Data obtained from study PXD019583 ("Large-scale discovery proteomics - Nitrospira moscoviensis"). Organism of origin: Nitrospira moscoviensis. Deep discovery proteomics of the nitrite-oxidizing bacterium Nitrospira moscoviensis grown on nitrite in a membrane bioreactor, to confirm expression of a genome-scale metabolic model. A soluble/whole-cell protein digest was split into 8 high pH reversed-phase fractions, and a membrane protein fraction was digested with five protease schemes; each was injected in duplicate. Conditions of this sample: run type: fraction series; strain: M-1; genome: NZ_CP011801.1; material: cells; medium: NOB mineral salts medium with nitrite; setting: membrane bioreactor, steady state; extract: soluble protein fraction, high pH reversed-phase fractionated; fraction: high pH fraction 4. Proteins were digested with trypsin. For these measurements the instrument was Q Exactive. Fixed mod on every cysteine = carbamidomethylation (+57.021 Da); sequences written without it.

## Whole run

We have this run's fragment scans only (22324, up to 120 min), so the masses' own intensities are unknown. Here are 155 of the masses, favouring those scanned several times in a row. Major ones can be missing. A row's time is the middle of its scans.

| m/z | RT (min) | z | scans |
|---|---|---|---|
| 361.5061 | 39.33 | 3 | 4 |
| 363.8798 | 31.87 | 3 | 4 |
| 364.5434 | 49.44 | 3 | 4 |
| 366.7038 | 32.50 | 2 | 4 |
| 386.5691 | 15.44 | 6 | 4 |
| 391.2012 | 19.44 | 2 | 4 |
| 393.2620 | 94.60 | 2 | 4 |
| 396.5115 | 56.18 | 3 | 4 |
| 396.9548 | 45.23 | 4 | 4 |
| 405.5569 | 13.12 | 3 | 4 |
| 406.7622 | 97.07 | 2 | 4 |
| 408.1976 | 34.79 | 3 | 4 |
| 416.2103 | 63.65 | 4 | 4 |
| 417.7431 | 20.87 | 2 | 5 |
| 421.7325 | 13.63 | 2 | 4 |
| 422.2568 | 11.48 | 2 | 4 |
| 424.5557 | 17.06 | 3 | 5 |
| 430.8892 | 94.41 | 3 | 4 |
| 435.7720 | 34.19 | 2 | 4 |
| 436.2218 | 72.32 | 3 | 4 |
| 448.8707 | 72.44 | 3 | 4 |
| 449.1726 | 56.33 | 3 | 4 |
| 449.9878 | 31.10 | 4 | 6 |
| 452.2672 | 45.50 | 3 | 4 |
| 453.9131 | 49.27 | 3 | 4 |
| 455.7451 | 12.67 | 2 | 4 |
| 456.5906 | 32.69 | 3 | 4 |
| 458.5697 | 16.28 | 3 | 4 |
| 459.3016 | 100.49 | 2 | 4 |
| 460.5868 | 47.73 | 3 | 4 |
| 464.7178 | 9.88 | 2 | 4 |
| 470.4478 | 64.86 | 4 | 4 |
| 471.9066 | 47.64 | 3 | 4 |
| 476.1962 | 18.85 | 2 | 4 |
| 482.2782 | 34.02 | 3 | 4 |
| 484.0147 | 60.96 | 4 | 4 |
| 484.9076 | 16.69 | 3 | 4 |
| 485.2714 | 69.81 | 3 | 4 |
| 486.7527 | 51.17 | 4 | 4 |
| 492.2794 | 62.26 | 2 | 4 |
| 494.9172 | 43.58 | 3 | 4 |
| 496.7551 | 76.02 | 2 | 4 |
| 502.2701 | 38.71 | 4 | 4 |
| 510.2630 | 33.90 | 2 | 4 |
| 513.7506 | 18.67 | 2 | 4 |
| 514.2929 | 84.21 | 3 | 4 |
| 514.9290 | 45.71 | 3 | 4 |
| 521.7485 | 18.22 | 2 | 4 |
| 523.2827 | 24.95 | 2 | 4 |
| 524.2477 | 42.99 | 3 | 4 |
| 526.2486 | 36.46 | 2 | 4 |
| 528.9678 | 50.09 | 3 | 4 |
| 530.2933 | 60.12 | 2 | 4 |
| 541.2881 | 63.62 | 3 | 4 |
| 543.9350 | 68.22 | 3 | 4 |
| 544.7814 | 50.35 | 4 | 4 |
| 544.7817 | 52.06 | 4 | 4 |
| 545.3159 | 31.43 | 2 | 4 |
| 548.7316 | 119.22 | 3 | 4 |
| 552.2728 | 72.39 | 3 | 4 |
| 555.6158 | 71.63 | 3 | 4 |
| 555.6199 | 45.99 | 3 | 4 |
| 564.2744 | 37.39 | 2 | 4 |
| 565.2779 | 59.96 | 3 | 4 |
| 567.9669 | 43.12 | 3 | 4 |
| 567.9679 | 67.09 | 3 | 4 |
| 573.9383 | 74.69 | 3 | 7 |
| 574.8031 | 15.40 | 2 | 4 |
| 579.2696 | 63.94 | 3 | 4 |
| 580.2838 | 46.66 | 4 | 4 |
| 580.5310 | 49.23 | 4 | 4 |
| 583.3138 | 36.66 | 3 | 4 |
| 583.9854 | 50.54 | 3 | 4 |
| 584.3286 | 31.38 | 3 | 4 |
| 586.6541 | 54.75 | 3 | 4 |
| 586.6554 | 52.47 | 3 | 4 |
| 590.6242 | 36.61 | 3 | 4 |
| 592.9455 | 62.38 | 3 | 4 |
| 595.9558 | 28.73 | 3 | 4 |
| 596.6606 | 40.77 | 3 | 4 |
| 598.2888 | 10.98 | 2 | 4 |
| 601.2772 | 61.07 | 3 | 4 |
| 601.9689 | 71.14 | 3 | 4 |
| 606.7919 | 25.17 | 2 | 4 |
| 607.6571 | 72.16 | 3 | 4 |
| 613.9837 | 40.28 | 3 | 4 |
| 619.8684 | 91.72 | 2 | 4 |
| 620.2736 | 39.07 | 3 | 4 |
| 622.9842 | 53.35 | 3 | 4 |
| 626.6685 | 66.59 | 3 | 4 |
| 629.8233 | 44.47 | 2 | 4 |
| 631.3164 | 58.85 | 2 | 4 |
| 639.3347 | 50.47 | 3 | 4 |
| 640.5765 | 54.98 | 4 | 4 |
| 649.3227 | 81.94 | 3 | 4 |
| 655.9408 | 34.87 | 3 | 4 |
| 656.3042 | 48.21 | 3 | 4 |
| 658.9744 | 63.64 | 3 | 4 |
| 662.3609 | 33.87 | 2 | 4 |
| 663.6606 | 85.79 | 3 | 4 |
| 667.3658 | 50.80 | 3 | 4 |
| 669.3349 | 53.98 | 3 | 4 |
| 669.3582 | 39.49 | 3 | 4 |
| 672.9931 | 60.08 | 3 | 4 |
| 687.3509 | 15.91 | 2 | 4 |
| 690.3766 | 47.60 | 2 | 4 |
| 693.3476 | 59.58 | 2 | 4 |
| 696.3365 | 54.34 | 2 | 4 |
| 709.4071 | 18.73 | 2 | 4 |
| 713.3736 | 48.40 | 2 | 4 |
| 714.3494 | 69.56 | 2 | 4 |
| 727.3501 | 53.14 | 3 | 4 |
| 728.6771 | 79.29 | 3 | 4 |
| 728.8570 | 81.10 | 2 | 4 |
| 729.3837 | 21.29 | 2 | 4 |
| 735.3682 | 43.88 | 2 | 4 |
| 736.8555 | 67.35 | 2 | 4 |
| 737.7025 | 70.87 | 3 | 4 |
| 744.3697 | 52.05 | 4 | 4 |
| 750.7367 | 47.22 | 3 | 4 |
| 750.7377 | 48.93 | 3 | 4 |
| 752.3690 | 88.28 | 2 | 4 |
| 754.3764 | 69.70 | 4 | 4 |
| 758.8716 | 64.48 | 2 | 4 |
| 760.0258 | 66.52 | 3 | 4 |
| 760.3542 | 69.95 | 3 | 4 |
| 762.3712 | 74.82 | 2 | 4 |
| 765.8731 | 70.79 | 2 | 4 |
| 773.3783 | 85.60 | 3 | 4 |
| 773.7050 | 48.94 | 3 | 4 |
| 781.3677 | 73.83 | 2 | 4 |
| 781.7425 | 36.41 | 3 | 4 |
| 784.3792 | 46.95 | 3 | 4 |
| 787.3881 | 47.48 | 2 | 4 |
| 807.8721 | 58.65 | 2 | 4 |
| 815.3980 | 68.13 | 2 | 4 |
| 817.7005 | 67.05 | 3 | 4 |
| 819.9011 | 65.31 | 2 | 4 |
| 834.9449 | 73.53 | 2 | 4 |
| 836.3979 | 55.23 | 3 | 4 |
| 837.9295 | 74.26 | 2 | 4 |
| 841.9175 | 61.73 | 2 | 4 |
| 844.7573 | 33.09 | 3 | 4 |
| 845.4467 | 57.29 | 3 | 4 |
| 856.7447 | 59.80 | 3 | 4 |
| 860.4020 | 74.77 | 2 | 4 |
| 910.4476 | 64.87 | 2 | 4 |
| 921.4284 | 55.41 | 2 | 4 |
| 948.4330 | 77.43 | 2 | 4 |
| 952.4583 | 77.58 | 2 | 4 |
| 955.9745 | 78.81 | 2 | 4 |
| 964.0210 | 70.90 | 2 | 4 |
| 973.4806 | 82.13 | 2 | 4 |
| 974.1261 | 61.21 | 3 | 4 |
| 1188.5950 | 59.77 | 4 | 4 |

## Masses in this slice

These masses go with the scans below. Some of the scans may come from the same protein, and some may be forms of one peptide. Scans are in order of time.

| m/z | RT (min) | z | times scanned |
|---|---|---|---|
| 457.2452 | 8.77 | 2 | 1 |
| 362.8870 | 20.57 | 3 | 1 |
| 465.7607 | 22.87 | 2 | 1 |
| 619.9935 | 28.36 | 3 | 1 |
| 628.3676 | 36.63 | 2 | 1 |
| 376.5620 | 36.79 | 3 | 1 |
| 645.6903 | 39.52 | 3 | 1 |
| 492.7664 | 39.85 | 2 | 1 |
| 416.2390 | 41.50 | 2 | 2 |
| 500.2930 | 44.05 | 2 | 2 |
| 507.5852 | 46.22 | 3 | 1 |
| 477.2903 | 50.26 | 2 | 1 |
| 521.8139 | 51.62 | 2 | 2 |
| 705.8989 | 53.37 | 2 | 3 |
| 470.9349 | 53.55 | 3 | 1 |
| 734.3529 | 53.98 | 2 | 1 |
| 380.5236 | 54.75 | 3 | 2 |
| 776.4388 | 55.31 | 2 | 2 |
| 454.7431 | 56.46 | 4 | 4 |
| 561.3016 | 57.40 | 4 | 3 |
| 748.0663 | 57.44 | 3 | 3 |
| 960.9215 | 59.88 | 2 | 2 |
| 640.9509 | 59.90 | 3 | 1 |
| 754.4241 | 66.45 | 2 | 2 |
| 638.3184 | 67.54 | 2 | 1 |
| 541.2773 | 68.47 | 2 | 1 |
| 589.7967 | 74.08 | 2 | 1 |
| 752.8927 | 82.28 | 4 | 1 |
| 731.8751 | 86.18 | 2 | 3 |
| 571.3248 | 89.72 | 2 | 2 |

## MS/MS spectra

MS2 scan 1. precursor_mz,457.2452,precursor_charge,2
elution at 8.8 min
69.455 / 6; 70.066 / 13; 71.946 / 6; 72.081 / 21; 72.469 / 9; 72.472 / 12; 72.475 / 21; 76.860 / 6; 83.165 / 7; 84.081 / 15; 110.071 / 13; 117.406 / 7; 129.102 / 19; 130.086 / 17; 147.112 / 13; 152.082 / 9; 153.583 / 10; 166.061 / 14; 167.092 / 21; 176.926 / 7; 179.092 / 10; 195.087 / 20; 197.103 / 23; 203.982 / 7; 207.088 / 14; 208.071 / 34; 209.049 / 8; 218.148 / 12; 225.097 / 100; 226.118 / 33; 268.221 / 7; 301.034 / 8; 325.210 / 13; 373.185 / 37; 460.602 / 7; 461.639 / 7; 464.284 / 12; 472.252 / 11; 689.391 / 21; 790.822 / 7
Call: SHPQFVAK (0.99)
Explained peaks: 225.097 b2 | 373.185 internal PQF | 226.118 internal PQ | 197.103 a2 | 72.081 Imm-V | 689.391 y6 | 129.102 y1-H2O | 130.086 y1-NH3 | 84.081 Imm-K-NH3 | 207.088 b2-H2O | 70.066 Imm-P | 110.071 Imm-H | 147.112 y1 | 464.284 y4 | 218.148 y2 | 472.252 internal PQFV

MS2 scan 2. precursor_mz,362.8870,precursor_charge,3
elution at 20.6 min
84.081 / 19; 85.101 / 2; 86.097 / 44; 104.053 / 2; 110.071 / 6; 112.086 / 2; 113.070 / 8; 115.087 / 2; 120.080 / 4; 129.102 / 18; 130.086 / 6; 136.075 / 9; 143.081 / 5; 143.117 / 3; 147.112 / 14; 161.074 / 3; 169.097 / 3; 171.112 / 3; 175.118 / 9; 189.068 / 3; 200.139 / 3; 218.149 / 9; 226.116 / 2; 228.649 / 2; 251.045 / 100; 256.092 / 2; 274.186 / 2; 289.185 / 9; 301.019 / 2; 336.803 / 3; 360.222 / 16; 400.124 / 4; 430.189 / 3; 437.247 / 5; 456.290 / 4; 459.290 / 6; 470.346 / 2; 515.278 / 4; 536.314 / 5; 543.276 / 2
Call: IKDSALVAAAK (0.99)
Explained peaks: 86.097 Imm-L/I | 84.081 Imm-K-NH3 | 129.102 y1-H2O | 360.222 y4 | 147.112 y1 | 218.149 y2 | 289.185 y3 | 459.290 y5 | 130.086 y1-NH3 | 515.278 b5 | 200.139 y2-H2O

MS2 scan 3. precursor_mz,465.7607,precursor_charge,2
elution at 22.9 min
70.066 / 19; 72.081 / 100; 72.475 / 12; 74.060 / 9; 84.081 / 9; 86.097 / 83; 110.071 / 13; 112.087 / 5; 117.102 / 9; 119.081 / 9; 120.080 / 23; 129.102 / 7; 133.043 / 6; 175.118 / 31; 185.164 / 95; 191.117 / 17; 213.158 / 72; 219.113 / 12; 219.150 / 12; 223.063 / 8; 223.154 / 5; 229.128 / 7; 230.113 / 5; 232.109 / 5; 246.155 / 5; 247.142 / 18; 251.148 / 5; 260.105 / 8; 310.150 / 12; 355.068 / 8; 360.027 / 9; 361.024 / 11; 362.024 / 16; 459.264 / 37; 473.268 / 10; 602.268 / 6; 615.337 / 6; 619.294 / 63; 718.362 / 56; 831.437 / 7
Call: VLVCGGVAR (0.99)
Explained peaks: 72.081 Imm-V | 185.164 a2 | 86.097 Imm-L/I | 213.158 b2 | 619.294 y6 | 718.362 y7 | 459.264 y5 | 175.118 y1 | 310.150 y6²⁺ | 260.105 internal VC | 229.128 y2-NH3 | 133.043 Imm-C(cam) | 602.268 y6-NH3 | 232.109 internal VC-CO | 112.087 Imm-R-NH3 | 246.155 y2

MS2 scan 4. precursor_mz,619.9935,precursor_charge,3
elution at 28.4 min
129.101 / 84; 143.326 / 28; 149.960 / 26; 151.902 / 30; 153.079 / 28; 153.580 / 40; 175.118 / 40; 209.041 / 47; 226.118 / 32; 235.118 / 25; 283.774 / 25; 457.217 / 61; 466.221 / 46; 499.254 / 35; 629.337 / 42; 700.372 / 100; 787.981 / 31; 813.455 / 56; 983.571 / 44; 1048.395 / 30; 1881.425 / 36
Call: EQVHAATHGLIAASPQAR picked at isotope +1 (0.90)
Explained peaks: 700.372 y7 | 457.217 b9-H2O²⁺ | 813.455 y8 | 466.221 b9²⁺ | 629.337 y6 | 175.118 y1 | 226.118 internal PQ

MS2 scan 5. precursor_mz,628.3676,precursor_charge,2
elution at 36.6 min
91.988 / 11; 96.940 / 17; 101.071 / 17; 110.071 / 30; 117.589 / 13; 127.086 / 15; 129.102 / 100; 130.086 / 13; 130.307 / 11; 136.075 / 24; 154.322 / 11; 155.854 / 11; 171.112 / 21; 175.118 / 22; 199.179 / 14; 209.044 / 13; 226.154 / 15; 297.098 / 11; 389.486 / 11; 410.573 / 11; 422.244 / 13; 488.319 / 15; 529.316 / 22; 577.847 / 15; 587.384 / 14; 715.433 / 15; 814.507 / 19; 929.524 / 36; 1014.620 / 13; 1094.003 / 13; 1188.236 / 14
Call: TPKDVQVILSR (0.99)
Explained peaks: 929.524 y8 | 529.316 y9²⁺ | 175.118 y1 | 171.112 a2 | 814.507 y7 | 101.071 Imm-Q | 488.319 y4 | 577.847 y10²⁺ | 715.433 y6 | 587.384 y5

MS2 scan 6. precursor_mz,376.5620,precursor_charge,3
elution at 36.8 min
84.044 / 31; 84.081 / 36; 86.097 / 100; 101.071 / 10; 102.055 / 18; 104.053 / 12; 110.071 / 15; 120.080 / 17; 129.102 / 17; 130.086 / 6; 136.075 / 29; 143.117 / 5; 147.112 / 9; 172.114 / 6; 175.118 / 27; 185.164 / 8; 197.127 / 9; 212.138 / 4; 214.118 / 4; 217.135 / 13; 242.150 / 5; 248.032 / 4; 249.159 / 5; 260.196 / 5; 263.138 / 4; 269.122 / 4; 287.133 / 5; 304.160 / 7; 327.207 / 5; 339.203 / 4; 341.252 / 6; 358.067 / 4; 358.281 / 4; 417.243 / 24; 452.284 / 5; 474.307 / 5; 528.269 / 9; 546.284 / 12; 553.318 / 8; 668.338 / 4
Call: KVLQLEIER (0.99)
Explained peaks: 86.097 Imm-L/I | 84.081 Imm-K-NH3 | 84.044 Imm-E-H2O | 175.118 y1 | 417.243 y3 | 102.055 Imm-E | 546.284 y4 | 101.071 Imm-Q | 528.269 y4-H2O | 304.160 y2 | 341.252 b3 | 287.133 y2-NH3 | 452.284 b4-NH3

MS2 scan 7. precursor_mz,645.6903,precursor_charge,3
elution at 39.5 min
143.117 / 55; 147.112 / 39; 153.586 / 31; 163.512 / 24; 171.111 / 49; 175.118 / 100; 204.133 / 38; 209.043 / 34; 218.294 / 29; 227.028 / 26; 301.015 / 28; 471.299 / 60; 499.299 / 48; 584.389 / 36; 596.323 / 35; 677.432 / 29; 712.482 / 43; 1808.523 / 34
Call: not identified

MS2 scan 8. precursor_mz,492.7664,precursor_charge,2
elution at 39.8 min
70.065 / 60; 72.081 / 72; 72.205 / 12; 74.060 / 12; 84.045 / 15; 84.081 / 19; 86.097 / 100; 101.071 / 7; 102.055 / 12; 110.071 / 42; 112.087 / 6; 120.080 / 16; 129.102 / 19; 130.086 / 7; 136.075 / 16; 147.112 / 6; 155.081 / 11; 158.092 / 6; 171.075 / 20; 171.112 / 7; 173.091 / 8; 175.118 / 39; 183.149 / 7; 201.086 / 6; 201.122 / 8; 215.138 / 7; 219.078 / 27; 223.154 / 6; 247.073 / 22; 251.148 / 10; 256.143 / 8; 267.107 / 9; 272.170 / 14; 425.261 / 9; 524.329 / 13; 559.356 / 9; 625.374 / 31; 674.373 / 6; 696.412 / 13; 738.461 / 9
Call: DMITVLHR (0.99)
Explained peaks: 86.097 Imm-L/I | 72.081 Imm-V | 110.071 Imm-H | 175.118 y1 | 625.374 y5 | 219.078 a2 | 247.073 b2 | 524.329 y4 | 74.060 Imm-T | 251.148 internal LH | 425.261 y3 | 738.461 y6 | 201.122 internal TV | 215.138 internal IT | 223.154 internal LH-CO | 158.092 y1-NH3 | 112.087 Imm-R-NH3

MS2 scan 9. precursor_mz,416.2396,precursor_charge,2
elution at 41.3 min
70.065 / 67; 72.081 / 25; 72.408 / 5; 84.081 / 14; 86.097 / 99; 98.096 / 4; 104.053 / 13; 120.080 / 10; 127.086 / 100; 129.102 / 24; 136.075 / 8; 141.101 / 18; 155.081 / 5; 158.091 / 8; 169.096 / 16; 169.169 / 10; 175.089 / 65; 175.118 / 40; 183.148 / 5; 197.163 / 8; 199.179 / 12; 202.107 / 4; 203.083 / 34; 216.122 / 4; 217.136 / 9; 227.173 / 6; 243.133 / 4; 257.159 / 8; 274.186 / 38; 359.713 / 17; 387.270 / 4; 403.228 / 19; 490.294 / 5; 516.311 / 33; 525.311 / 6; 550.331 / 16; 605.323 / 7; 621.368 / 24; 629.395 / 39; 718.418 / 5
Call: AMLLEVR (0.99)
Explained peaks: 86.097 Imm-L/I | 175.089 a2 | 175.118 y1 | 629.395 y5 | 274.186 y2 | 203.083 b2 | 516.311 y4 | 72.081 Imm-V | 403.228 y3 | 104.053 Imm-M | 199.179 internal LL-CO | 158.091 y1-NH3 | 257.159 y2-NH3 | 227.173 internal LL | 243.133 internal LE

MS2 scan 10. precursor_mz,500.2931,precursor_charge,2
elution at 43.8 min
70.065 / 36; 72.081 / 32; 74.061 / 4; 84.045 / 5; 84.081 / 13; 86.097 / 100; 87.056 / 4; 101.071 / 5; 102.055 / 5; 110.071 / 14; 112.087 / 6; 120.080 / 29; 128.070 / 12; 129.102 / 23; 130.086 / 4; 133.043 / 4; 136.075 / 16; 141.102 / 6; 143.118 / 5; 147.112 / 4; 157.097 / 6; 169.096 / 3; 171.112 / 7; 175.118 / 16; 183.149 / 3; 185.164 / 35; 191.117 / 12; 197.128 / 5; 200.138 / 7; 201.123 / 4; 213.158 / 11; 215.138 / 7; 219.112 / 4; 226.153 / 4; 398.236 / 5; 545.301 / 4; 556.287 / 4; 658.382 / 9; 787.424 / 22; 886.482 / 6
Call: IVEIQLER (0.99)
Explained peaks: 86.097 Imm-L/I | 185.164 a2 | 72.081 Imm-V | 787.424 y6 | 175.118 y1 | 213.158 b2 | 658.382 y5 | 886.482 y7 | 112.087 Imm-R-NH3 | 84.045 Imm-E-H2O | 102.055 Imm-E | 101.071 Imm-Q | 545.301 y4

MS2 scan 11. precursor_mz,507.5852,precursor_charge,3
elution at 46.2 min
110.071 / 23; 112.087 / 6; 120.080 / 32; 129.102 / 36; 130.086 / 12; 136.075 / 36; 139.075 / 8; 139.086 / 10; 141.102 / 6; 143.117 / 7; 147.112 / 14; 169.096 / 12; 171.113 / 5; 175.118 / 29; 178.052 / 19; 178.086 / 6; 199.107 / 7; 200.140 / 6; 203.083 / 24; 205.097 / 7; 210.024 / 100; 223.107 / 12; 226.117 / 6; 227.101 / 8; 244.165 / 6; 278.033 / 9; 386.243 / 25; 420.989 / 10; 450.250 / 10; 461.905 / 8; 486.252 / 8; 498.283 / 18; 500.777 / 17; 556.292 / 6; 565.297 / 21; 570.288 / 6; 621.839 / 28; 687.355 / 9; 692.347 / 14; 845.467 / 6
Call: M(+15.99)MIENDLEVVRR (0.85) or MM(+15.99)IENDLEVVRR (0.15)
Positional isomers that this scan does not fully resolve.
Explained peaks for the leading candidate: 175.118 y1 | 621.839 y10²⁺ | 386.243 y6²⁺ | 565.297 y9²⁺ | 500.777 y8²⁺ | 687.355 y11²⁺ | 486.252 parent-CH4SO³⁺ | 556.292 y9-H2O²⁺ | 112.087 Imm-R-NH3

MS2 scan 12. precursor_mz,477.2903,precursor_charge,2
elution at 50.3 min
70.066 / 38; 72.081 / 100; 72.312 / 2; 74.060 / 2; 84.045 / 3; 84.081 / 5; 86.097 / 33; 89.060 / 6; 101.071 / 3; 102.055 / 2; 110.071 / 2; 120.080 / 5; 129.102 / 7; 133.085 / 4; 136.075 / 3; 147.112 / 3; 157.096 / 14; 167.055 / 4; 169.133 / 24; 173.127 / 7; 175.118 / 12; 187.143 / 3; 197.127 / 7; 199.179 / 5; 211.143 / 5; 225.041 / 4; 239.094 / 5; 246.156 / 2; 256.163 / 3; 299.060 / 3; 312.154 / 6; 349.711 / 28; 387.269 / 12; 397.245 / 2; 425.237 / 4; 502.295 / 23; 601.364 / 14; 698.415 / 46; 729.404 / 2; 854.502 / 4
Call: VGVPVDLVR (0.99)
Explained peaks: 72.081 Imm-V | 698.415 y6 | 70.066 Imm-P | 86.097 Imm-L/I | 349.711 y6²⁺ | 169.133 internal VP-CO | 502.295 y4 | 157.096 b2 | 601.364 y5 | 175.118 y1 | 387.269 y3 | 197.127 internal VP | 129.102 a2 | 312.154 internal PVD | 425.237 internal PVDL | 854.502 y8 | 256.163 b3

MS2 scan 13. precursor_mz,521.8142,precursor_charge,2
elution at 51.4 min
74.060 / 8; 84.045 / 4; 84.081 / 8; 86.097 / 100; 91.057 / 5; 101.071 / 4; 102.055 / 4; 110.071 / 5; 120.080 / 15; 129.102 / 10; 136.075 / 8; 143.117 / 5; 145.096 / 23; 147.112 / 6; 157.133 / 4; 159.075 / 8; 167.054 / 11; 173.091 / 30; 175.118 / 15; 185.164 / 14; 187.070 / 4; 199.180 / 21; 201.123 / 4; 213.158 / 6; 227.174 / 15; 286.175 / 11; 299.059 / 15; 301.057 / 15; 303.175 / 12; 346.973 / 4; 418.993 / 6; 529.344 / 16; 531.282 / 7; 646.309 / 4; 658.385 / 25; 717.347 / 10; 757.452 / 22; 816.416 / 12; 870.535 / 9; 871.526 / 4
Call: TAIVEGLAIR (0.99)
Explained peaks: 86.097 Imm-L/I | 173.091 b2 | 658.385 y6 | 145.096 a2 | 757.452 y7 | 529.344 y5 | 175.118 y1 | 185.164 internal IV-CO | 286.175 b3 | 870.535 y8 | 74.060 a1 | 159.075 internal EG-CO | 213.158 internal IV | 102.055 Imm-E | 187.070 internal EG | 84.045 Imm-E-H2O
Apparently also in the isolation window: LLVADLDGAR, charge 2, m/z 521.80; its peaks: 227.174 b2 | 303.175 y3 | 531.282 y5 | 646.309 y6 | 717.347 y7 | 816.416 y8

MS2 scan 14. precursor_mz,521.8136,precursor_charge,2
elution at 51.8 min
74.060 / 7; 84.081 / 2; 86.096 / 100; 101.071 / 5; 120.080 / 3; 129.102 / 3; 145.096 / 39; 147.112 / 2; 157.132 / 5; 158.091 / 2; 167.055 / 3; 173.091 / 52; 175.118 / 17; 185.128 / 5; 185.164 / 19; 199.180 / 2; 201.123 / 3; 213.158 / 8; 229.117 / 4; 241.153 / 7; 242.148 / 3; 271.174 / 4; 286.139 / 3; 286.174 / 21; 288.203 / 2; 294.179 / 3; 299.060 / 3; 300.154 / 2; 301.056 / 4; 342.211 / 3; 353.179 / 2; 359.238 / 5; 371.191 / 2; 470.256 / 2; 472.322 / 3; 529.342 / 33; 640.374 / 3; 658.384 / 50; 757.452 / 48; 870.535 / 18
The same precursor as scan 13 and at about the same time. The peaks in common include that scan's b2, b3, y1, y5, y6, y7 and y8.
Call: TAIVEGLAIR (0.99)
Explained peaks: 86.096 Imm-L/I | 173.091 b2 | 658.384 y6 | 757.452 y7 | 145.096 a2 | 529.342 y5 | 286.174 b3 | 185.164 internal IV-CO | 870.535 y8 | 175.118 y1 | 213.158 internal IV | 74.060 a1 | 359.238 y3 | 157.132 internal AI-CO | 185.128 internal AI | 271.174 y2-NH3 | 229.117 internal VE | 342.211 y3-NH3 | 640.374 y6-H2O | 201.123 internal VE-CO | 242.148 internal GLA | 472.322 y4 | 286.139 internal VEG | 371.191 internal EGLA | 288.203 y2 | 158.091 y1-NH3 | 300.154 internal EGL

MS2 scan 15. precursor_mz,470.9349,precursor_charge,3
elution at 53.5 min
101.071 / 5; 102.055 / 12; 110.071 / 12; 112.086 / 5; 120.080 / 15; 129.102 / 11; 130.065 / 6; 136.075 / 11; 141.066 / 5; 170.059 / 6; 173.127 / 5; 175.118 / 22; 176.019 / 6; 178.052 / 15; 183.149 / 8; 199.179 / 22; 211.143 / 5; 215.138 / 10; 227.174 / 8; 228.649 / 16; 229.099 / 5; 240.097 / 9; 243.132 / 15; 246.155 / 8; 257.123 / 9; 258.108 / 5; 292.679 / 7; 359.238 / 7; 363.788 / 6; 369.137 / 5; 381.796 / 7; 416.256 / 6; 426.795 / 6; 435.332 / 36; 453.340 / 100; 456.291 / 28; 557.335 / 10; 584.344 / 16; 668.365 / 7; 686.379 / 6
Call: LIQQELETPIAR (0.99)
Explained peaks: 456.291 y4 | 175.118 y1 | 199.179 a2 | 228.649 y4²⁺ | 102.055 Imm-E | 557.335 y5 | 246.155 y2 | 227.174 b2 | 668.365 y6-H2O | 359.238 y3 | 686.379 y6 | 101.071 Imm-Q | 112.086 Imm-R-NH3

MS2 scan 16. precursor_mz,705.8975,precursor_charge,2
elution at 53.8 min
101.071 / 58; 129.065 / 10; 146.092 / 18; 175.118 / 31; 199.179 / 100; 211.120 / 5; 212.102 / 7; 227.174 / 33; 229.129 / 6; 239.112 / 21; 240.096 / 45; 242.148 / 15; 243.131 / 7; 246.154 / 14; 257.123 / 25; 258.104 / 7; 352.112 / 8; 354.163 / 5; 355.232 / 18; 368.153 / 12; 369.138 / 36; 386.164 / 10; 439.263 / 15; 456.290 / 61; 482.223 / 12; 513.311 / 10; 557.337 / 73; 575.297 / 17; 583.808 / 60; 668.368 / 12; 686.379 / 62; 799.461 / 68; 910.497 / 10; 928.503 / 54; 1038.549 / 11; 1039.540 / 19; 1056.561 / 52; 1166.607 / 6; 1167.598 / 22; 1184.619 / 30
Same neutral mass as scan 15, at another charge and at about the same time. Shared peaks include that scan's b2, y1, y2, y4, y5 and y6.
Call: LIQQELETPIAR (0.99)
Explained peaks: 199.179 a2 | 557.337 y5 | 799.461 y7 | 686.379 y6 | 456.290 y4 | 583.808 y10-H2O²⁺ | 101.071 Imm-Q | 928.503 y8 | 1056.561 y9 | 240.096 internal QE-H2O | 227.174 b2 | 175.118 y1 | 1184.619 y10 | 257.123 internal QQ | 1167.598 y10-NH3 | 1039.540 y9-NH3 | 355.232 b3 | 439.263 y4-NH3 | 242.148 internal IQ | 246.154 y2 | 668.368 y6-H2O | 368.153 internal QQE-H2O | 1038.549 y9-H2O | 386.164 internal QQE | 910.497 y8-H2O | 258.104 internal QE | 243.131 internal EL | 1166.607 y10-H2O | 229.129 y2-NH3

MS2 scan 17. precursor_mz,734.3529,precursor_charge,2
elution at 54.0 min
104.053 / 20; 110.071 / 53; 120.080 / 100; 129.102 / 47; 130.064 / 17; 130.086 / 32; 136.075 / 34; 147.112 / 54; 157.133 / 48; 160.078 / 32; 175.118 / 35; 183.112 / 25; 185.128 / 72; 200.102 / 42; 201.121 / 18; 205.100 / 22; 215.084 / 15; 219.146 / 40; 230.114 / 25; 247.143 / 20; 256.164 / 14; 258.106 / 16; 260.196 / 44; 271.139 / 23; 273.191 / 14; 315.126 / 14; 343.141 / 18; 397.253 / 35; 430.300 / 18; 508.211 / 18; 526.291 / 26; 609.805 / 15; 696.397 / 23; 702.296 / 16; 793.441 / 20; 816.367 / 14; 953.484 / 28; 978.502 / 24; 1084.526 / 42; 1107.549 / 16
Call: MTQEGQSFEAVLK (0.90)
Explained peaks: 120.080 Imm-F | 147.112 y1 | 129.102 y1-H2O | 260.196 y2 | 130.086 y1-NH3 | 205.100 a2 | 104.053 Imm-M | 793.441 y7 | 343.141 b3-H2O | 430.300 y4 | 215.084 b2-H2O | 609.805 y11-NH3²⁺ | 315.126 internal QEG

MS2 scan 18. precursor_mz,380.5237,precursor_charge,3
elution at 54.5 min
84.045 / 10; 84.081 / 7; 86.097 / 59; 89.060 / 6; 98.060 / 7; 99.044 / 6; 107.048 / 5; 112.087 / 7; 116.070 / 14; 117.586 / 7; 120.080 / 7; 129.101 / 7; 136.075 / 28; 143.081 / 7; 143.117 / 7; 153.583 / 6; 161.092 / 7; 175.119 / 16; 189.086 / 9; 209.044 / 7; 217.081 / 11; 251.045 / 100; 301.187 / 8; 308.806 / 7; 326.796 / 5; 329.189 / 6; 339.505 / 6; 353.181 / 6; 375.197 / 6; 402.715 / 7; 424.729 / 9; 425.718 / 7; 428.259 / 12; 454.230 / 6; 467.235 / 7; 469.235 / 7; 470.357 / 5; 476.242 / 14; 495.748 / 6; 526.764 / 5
Call: unassigned

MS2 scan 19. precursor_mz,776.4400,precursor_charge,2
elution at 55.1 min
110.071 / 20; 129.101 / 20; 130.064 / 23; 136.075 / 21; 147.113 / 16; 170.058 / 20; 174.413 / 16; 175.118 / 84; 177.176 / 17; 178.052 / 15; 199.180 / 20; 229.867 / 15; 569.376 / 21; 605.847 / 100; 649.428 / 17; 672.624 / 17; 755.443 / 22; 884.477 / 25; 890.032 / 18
Call: no reliable match

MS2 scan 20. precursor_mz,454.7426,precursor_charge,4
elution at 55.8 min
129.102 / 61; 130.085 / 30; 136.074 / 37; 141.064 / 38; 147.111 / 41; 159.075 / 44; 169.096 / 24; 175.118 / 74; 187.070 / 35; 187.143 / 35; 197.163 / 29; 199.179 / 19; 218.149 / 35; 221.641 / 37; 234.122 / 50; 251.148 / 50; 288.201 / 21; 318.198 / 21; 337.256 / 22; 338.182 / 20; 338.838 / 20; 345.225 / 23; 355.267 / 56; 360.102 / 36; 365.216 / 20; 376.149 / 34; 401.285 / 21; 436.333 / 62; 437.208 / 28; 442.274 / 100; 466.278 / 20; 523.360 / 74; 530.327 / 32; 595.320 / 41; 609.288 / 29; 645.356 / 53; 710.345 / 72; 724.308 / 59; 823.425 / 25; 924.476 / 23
Call: GELHLIGATTLDEYRK (0.99)
Explained peaks: 710.345 y5 | 129.102 y1-H2O | 159.075 a2 | 147.111 y1 | 595.320 y4 | 136.074 Imm-Y | 187.070 b2 | 130.085 y1-NH3 | 437.208 b4 | 823.425 y6 | 924.476 y7 | 466.278 y3
Apparently also in the isolation window: KILPALDDEFAK, charge 3, m/z 453.92; its peaks: 218.149 y2 | 355.267 b3 | 365.216 y3 | 523.360 b5 | 609.288 y5 | 724.308 y6

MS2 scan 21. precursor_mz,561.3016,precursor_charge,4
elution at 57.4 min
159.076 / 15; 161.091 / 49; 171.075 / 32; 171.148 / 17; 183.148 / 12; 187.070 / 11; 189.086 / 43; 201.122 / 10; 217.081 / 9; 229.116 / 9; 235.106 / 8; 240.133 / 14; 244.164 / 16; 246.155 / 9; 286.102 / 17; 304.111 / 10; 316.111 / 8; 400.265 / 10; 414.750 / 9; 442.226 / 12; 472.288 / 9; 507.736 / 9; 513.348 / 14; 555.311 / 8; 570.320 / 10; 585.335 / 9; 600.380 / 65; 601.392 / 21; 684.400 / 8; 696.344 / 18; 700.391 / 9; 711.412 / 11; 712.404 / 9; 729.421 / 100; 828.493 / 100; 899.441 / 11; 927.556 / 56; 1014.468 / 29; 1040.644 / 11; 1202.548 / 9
Call: STDAEEKPTTAAIVVESLRPK (0.99)
Explained peaks: 729.421 y6 | 828.493 y7 | 600.380 y5 | 927.556 y8 | 161.091 a2 | 189.086 b2 | 171.075 b2-H2O | 286.102 b3-H2O | 244.164 y2 | 159.076 internal DA-CO | 513.348 y4 | 442.226 internal PTTAA | 187.070 internal DA | 1040.644 y9 | 711.412 y6-H2O | 201.122 internal SL | 400.265 y3 | 304.111 b3 | 217.081 internal TD | 229.116 internal VE | 1202.548 b12 | 414.750 y7²⁺ | 684.400 y13-NH3²⁺ | 316.111 internal DAE | 555.311 internal PTTAAI

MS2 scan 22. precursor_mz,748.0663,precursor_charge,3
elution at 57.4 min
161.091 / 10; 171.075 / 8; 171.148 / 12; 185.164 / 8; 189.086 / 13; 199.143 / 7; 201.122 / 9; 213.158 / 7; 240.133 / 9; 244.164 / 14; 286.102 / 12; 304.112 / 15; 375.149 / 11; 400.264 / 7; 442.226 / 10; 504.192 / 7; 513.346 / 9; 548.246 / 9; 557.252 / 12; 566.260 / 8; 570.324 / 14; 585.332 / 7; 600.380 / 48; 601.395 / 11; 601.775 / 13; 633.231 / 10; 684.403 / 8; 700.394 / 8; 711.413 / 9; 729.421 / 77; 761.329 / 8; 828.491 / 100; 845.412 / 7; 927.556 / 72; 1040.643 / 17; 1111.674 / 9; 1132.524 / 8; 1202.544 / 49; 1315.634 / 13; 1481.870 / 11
The same neutral mass as scan 21, at another charge and at about the same time. The peaks in common include that scan's y2, y3, y4, y5, y6, y7, y8 and y9.
Call: STDAEEKPTTAAIVVESLRPK (0.99)
Explained peaks: 828.491 y7 | 729.421 y6 | 927.556 y8 | 1202.544 b12 | 600.380 y5 | 1040.643 y9 | 304.112 b3 | 244.164 y2 | 189.086 b2 | 601.775 b12²⁺ | 1315.634 b13 | 286.102 b3-H2O | 171.148 internal VV-CO | 557.252 b11-H2O²⁺ | 1481.870 y14 | 375.149 b4 | 633.231 b6 | 442.226 internal PTTAA | 161.091 a2 | 513.346 y4 | 1111.674 y10 | 711.413 y6-H2O | 201.122 internal SL | 761.329 b7 | 684.403 y13-NH3²⁺ | 566.260 b11²⁺ | 185.164 internal IV-CO | 171.075 b2-H2O | 213.158 internal IV | 400.264 y3 | 199.143 internal VV | 504.192 b5

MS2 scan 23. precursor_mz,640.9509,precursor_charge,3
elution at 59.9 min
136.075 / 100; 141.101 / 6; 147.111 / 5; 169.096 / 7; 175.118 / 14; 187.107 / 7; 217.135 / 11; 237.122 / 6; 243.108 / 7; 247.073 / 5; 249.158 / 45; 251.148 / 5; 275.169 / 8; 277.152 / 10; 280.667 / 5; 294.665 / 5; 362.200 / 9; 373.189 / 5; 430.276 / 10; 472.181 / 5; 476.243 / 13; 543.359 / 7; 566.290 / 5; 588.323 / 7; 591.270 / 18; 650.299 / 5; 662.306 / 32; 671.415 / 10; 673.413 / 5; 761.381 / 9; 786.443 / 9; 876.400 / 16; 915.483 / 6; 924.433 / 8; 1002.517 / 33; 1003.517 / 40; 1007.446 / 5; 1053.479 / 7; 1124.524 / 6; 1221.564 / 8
Call: MIQNYTYMDVADNSGAK (0.99)
Explained peaks: 136.075 Imm-Y | 662.306 y7 | 591.270 y6 | 876.400 y9 | 476.243 y5 | 217.135 a2 | 761.381 y8 | 362.200 y4 | 275.169 y3 | 243.108 internal QN | 247.073 internal MD | 147.111 y1 | 1007.446 y10 | 373.189 b3 | 650.299 b5
Apparently also in the isolation window: YLSEDQLAALR, charge 2, m/z 639.84; its peaks: 175.118 y1 | 277.152 b2 | 430.276 y4 | 543.359 y5 | 671.415 y6 | 786.443 y7 | 915.483 y8 | 1002.517 y9

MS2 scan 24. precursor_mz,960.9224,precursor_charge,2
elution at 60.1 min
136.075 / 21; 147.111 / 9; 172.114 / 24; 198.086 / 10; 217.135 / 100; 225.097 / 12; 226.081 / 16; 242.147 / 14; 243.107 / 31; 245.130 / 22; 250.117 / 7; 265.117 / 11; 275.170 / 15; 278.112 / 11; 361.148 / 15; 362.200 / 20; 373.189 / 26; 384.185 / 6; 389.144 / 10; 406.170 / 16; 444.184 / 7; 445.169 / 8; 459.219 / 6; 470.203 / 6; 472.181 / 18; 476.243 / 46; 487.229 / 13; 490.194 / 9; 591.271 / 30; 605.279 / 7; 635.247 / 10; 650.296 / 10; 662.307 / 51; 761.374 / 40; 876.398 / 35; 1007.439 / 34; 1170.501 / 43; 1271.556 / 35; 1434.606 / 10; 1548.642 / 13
The same neutral mass as scan 23, in a different charge state and at about the same time. The peaks in common include that scan's y3, y4, y5, y6, y7, y8, y9 and y10.
Call: MIQNYTYMDVADNSGAK (0.99)
Explained peaks: 217.135 a2 | 662.307 y7 | 476.243 y5 | 1170.501 y11 | 761.374 y8 | 876.398 y9 | 1271.556 y12 | 1007.439 y10 | 243.107 internal QN | 591.271 y6 | 373.189 b3 | 245.130 b2 | 136.075 Imm-Y | 362.200 y4 | 406.170 internal QNY | 275.170 y3 | 242.147 internal IQ | 487.229 b4 | 1548.642 y14 | 265.117 internal YT | 278.112 internal NY | 1434.606 y13 | 650.296 b5 | 147.111 y1 | 250.117 internal NY-CO | 470.203 b4-NH3 | 459.219 y5-NH3

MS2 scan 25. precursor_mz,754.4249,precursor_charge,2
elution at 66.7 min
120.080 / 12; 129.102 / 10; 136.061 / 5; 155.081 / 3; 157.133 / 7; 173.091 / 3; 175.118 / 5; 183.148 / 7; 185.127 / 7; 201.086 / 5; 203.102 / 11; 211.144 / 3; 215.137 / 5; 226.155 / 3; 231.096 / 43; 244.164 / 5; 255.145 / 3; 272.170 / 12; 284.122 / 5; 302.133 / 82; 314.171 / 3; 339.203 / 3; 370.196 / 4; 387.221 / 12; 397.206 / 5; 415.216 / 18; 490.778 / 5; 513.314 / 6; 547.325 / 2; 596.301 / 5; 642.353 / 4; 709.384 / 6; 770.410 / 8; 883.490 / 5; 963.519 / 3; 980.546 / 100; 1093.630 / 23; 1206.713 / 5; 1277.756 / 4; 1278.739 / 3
Call: TEAILPIQEQIPR (0.99)
Explained peaks: 980.546 y8 | 302.133 b3 | 231.096 b2 | 1093.630 y9 | 415.216 b4 | 272.170 y2 | 387.221 a4 | 203.102 a2 | 770.410 y6 | 183.148 internal LP-CO | 185.127 internal AI | 157.133 internal AI-CO | 709.384 internal PIQEQI | 513.314 y4 | 1206.713 y10 | 490.778 y8²⁺ | 397.206 b4-H2O | 596.301 internal PIQEQ | 284.122 b3-H2O | 883.490 y7 | 175.118 y1 | 201.086 internal EA | 1277.756 y11 | 642.353 y5 | 173.091 internal EA-CO | 211.144 internal LP | 339.203 internal PIQ | 255.145 y2-NH3 | 963.519 y8-NH3 | 314.171 internal EAI | 547.325 y9²⁺

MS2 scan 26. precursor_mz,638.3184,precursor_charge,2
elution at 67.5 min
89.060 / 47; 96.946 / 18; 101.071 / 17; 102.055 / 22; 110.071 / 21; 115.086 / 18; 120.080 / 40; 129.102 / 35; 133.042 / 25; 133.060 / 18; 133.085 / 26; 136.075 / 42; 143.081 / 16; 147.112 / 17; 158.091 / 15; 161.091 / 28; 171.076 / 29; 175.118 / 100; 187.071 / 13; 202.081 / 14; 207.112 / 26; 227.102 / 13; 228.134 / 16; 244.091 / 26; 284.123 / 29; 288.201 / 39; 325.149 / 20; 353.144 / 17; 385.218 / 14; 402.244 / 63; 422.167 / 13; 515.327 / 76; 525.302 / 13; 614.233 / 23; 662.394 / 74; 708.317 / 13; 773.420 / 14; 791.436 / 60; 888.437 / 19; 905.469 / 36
Call: (-17.03)-QATSNEFINIR (0.99)
Explained peaks: 175.118 y1 | 515.327 y4 | 662.394 y5 | 402.244 y3 | 791.436 y6 | 120.080 Imm-F | 288.201 y2 | 284.123 b3 | 244.091 internal NE | 614.233 b6 | 102.055 Imm-E | 101.071 Imm-Q | 353.144 b4-H2O | 228.134 internal IN | 158.091 y1-NH3 | 773.420 y6-H2O | 202.081 internal SN | 385.218 y3-NH3

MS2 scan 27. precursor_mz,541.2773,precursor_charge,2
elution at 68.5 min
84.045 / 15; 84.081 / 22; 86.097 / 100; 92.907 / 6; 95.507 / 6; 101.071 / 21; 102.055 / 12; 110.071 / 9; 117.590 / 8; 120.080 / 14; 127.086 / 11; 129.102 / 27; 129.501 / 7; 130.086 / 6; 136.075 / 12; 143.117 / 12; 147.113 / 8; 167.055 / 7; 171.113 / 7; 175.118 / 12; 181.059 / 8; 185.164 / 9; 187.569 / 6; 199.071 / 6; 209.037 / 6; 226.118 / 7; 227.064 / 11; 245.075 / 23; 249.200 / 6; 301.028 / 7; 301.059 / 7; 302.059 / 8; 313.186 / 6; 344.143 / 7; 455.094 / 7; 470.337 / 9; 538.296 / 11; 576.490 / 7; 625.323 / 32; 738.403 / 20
Call: EDVLSYLSR (0.99)
Explained peaks: 86.097 Imm-L/I | 625.323 y5 | 245.075 b2 | 738.403 y6 | 84.045 Imm-E-H2O | 136.075 Imm-Y | 175.118 y1 | 102.055 a1 | 538.296 y4 | 227.064 b2-H2O | 344.143 b3

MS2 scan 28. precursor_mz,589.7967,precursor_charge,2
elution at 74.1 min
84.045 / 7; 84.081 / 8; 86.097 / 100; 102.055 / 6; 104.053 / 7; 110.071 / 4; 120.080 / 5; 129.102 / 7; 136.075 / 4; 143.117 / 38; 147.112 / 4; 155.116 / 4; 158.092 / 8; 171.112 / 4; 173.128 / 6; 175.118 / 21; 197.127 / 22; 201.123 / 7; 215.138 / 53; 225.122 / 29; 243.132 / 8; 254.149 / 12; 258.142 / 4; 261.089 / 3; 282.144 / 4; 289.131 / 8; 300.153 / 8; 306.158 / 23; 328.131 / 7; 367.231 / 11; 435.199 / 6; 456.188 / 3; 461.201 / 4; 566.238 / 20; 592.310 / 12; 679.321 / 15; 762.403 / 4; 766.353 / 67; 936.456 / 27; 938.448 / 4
Call: ELGISLMEMR (0.99)
Explained peaks: 86.097 Imm-L/I | 766.353 y6 | 215.138 a2 | 143.117 internal LG-CO | 225.122 b2-H2O | 936.456 y8 | 306.158 y2 | 175.118 y1 | 566.238 y4 | 679.321 y5 | 243.132 b2 | 300.153 b3 | 289.131 y2-NH3 | 158.092 y1-NH3 | 84.045 Imm-E-H2O | 201.123 internal IS | 104.053 Imm-M | 102.055 a1 | 173.128 internal IS-CO | 435.199 y3 | 282.144 b3-H2O | 171.112 internal LG | 461.201 internal SLME | 258.142 internal GIS | 261.089 internal ME

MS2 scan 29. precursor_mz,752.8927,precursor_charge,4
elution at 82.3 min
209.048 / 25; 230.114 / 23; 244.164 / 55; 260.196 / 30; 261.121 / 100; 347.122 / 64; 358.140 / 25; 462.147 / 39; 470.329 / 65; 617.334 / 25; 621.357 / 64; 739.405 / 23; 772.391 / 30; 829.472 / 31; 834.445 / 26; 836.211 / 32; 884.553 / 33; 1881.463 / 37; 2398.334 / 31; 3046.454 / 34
Call: APTAELRPDQKDEDSLPPYSVLDPILK picked at isotope +1 (0.60)
Explained peaks: 470.329 y4 | 621.357 y11²⁺ | 260.196 y2 | 834.445 y15-H2O²⁺ | 739.405 b7

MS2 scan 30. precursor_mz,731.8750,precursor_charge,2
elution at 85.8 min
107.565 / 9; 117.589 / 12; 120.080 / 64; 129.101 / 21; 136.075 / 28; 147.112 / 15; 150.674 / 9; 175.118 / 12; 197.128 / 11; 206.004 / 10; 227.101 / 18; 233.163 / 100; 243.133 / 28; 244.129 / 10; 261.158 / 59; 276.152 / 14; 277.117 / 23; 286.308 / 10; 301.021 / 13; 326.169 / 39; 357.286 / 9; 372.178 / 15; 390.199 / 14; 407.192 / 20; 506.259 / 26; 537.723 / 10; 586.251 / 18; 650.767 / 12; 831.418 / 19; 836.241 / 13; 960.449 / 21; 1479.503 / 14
Call: LFELEVPEVMEK (0.99)
Explained peaks: 233.163 a2 | 120.080 Imm-F | 261.158 b2 | 326.169 internal EVP | 243.133 internal EL | 506.259 y4 | 277.117 internal FE | 129.101 y1-H2O | 407.192 y3 | 831.418 y7 | 227.101 internal PE | 586.251 internal PEVME | 147.112 y1 | 276.152 y2 | 390.199 b3 | 197.128 internal VP

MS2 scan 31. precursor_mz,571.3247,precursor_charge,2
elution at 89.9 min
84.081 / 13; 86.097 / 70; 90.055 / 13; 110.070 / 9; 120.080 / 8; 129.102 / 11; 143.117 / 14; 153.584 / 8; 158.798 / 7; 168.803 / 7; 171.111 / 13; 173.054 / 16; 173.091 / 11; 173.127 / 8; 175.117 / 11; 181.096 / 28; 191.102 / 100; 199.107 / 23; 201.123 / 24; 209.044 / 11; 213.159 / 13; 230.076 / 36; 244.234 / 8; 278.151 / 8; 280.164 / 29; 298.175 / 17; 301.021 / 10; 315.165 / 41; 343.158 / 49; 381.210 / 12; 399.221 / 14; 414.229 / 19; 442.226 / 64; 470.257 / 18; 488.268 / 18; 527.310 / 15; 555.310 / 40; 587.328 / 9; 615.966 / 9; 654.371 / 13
Call: N(+0.98)GGIVIVPTVTA (0.98)
Explained peaks: 191.102 y2 | 86.097 Imm-L/I | 442.226 b5 | 343.158 b4 | 315.165 a4 | 555.310 b6 | 230.076 b3 | 280.164 internal VPT-H2O | 181.096 internal PT-H2O | 201.123 internal TV | 199.107 internal PT | 414.229 a5 | 488.268 y5 | 470.257 y5-H2O | 298.175 internal VPT | 173.054 b2 | 143.117 internal GI-CO | 399.221 internal PTVT | 90.055 y1 | 213.159 internal IV | 171.111 internal GI | 654.371 b7 | 173.091 y2-H2O | 173.127 internal TV-CO

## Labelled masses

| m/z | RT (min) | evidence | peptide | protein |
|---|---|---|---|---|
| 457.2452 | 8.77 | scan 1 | SHPQFVAK | nusA |
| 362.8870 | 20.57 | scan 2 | IKDSALVAAAK | clpB |
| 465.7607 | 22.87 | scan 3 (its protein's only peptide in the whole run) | VLVCGGVAR | pilM (rests on one peptide) |
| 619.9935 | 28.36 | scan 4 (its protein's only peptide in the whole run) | EQVHAATHGLIAASPQAR picked at isotope +1 | xseA (rests on one peptide) |
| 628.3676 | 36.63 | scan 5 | TPKDVQVILSR | nusA |
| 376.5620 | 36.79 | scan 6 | KVLQLEIER | clpB |
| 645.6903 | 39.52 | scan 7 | not assigned | - |
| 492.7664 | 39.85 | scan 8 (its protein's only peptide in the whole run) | DMITVLHR | xseA (rests on one peptide) |
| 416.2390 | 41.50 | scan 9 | AMLLEVR | nusA |
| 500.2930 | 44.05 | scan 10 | IVEIQLER | clpB |
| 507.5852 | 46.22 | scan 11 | M(+15.99)MIENDLEVVRR (site uncertain) | MUR |
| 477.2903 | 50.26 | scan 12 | VGVPVDLVR | hom |
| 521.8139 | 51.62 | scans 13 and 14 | TAIVEGLAIR | clpB |
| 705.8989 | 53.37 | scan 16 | LIQQELETPIAR | clpB |
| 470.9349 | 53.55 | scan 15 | LIQQELETPIAR | clpB |
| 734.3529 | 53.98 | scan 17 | MTQEGQSFEAVLK | hom |
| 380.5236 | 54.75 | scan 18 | not assigned | - |
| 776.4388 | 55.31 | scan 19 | not assigned | - |
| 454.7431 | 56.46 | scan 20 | GELHLIGATTLDEYRK | clpB |
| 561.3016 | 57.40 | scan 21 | STDAEEKPTTAAIVVESLRPK | dksA |
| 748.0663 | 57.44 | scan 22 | STDAEEKPTTAAIVVESLRPK | dksA |
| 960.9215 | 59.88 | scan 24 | MIQNYTYMDVADNSGAK | rplN |
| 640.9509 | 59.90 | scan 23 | MIQNYTYMDVADNSGAK | rplN |
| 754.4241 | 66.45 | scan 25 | TEAILPIQEQIPR | nusA |
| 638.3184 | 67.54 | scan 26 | (-17.03)-QATSNEFINIR | MUR |
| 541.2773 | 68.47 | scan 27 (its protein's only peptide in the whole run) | EDVLSYLSR | tilS (rests on one peptide) |
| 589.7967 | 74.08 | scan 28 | ELGISLMEMR | dksA |
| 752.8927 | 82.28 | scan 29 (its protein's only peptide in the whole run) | APTAELRPDQKDEDSLPPYSVLDPILK picked at isotope +1 (uncertain) | nadE, if the peptide is right (rests on one peptide) |
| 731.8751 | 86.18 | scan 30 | LFELEVPEVMEK | nusA |
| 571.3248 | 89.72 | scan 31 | N(+0.98)GGIVIVPTVTA | clpB |

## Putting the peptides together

- Scans 1, 5, 9, 25 and 30: 5 peptides of Transcription termination/antitermination protein NusA (nusA, A0A0K2GIS2). These scans cover residues 157-169, 180-186 and 188-218 of its 389 residues.
- Scans 2, 6, 10, 13, 14, 15, 16, 20 and 31: 7 peptides of Chaperone protein ClpB (clpB, A0A0K2GCG7). These scans cover residues 212-221, 305-320, 364-374, 417-425, 778-785, 824-835 and 854-865 of its 865 residues.
- Scans 4 and 8: 2 peptides of Exodeoxyribonuclease 7 large subunit (xseA, A0A0K2GHV3). These scans cover residues 120-127 and 302-319 of its 415 residues.
- Scans 11 and 26: 2 peptides of GDP-mannose 4,6-dehydratase (MUR, A0A0K2GG12). These scans cover residues 43-53 and 319-330 of its 342 residues.
- Scans 12 and 17: 2 peptides of Homoserine dehydrogenase (hom, A0A0K2GJN8). These scans cover residues 34-42 and 170-182 of its 437 residues.
- Scans 21, 22 and 28: 2 peptides of DnaK suppressor protein (Modular protein) (dksA, A0A0K2G9N8). These scans cover residues 27-47 and 111-120 of its 183 residues.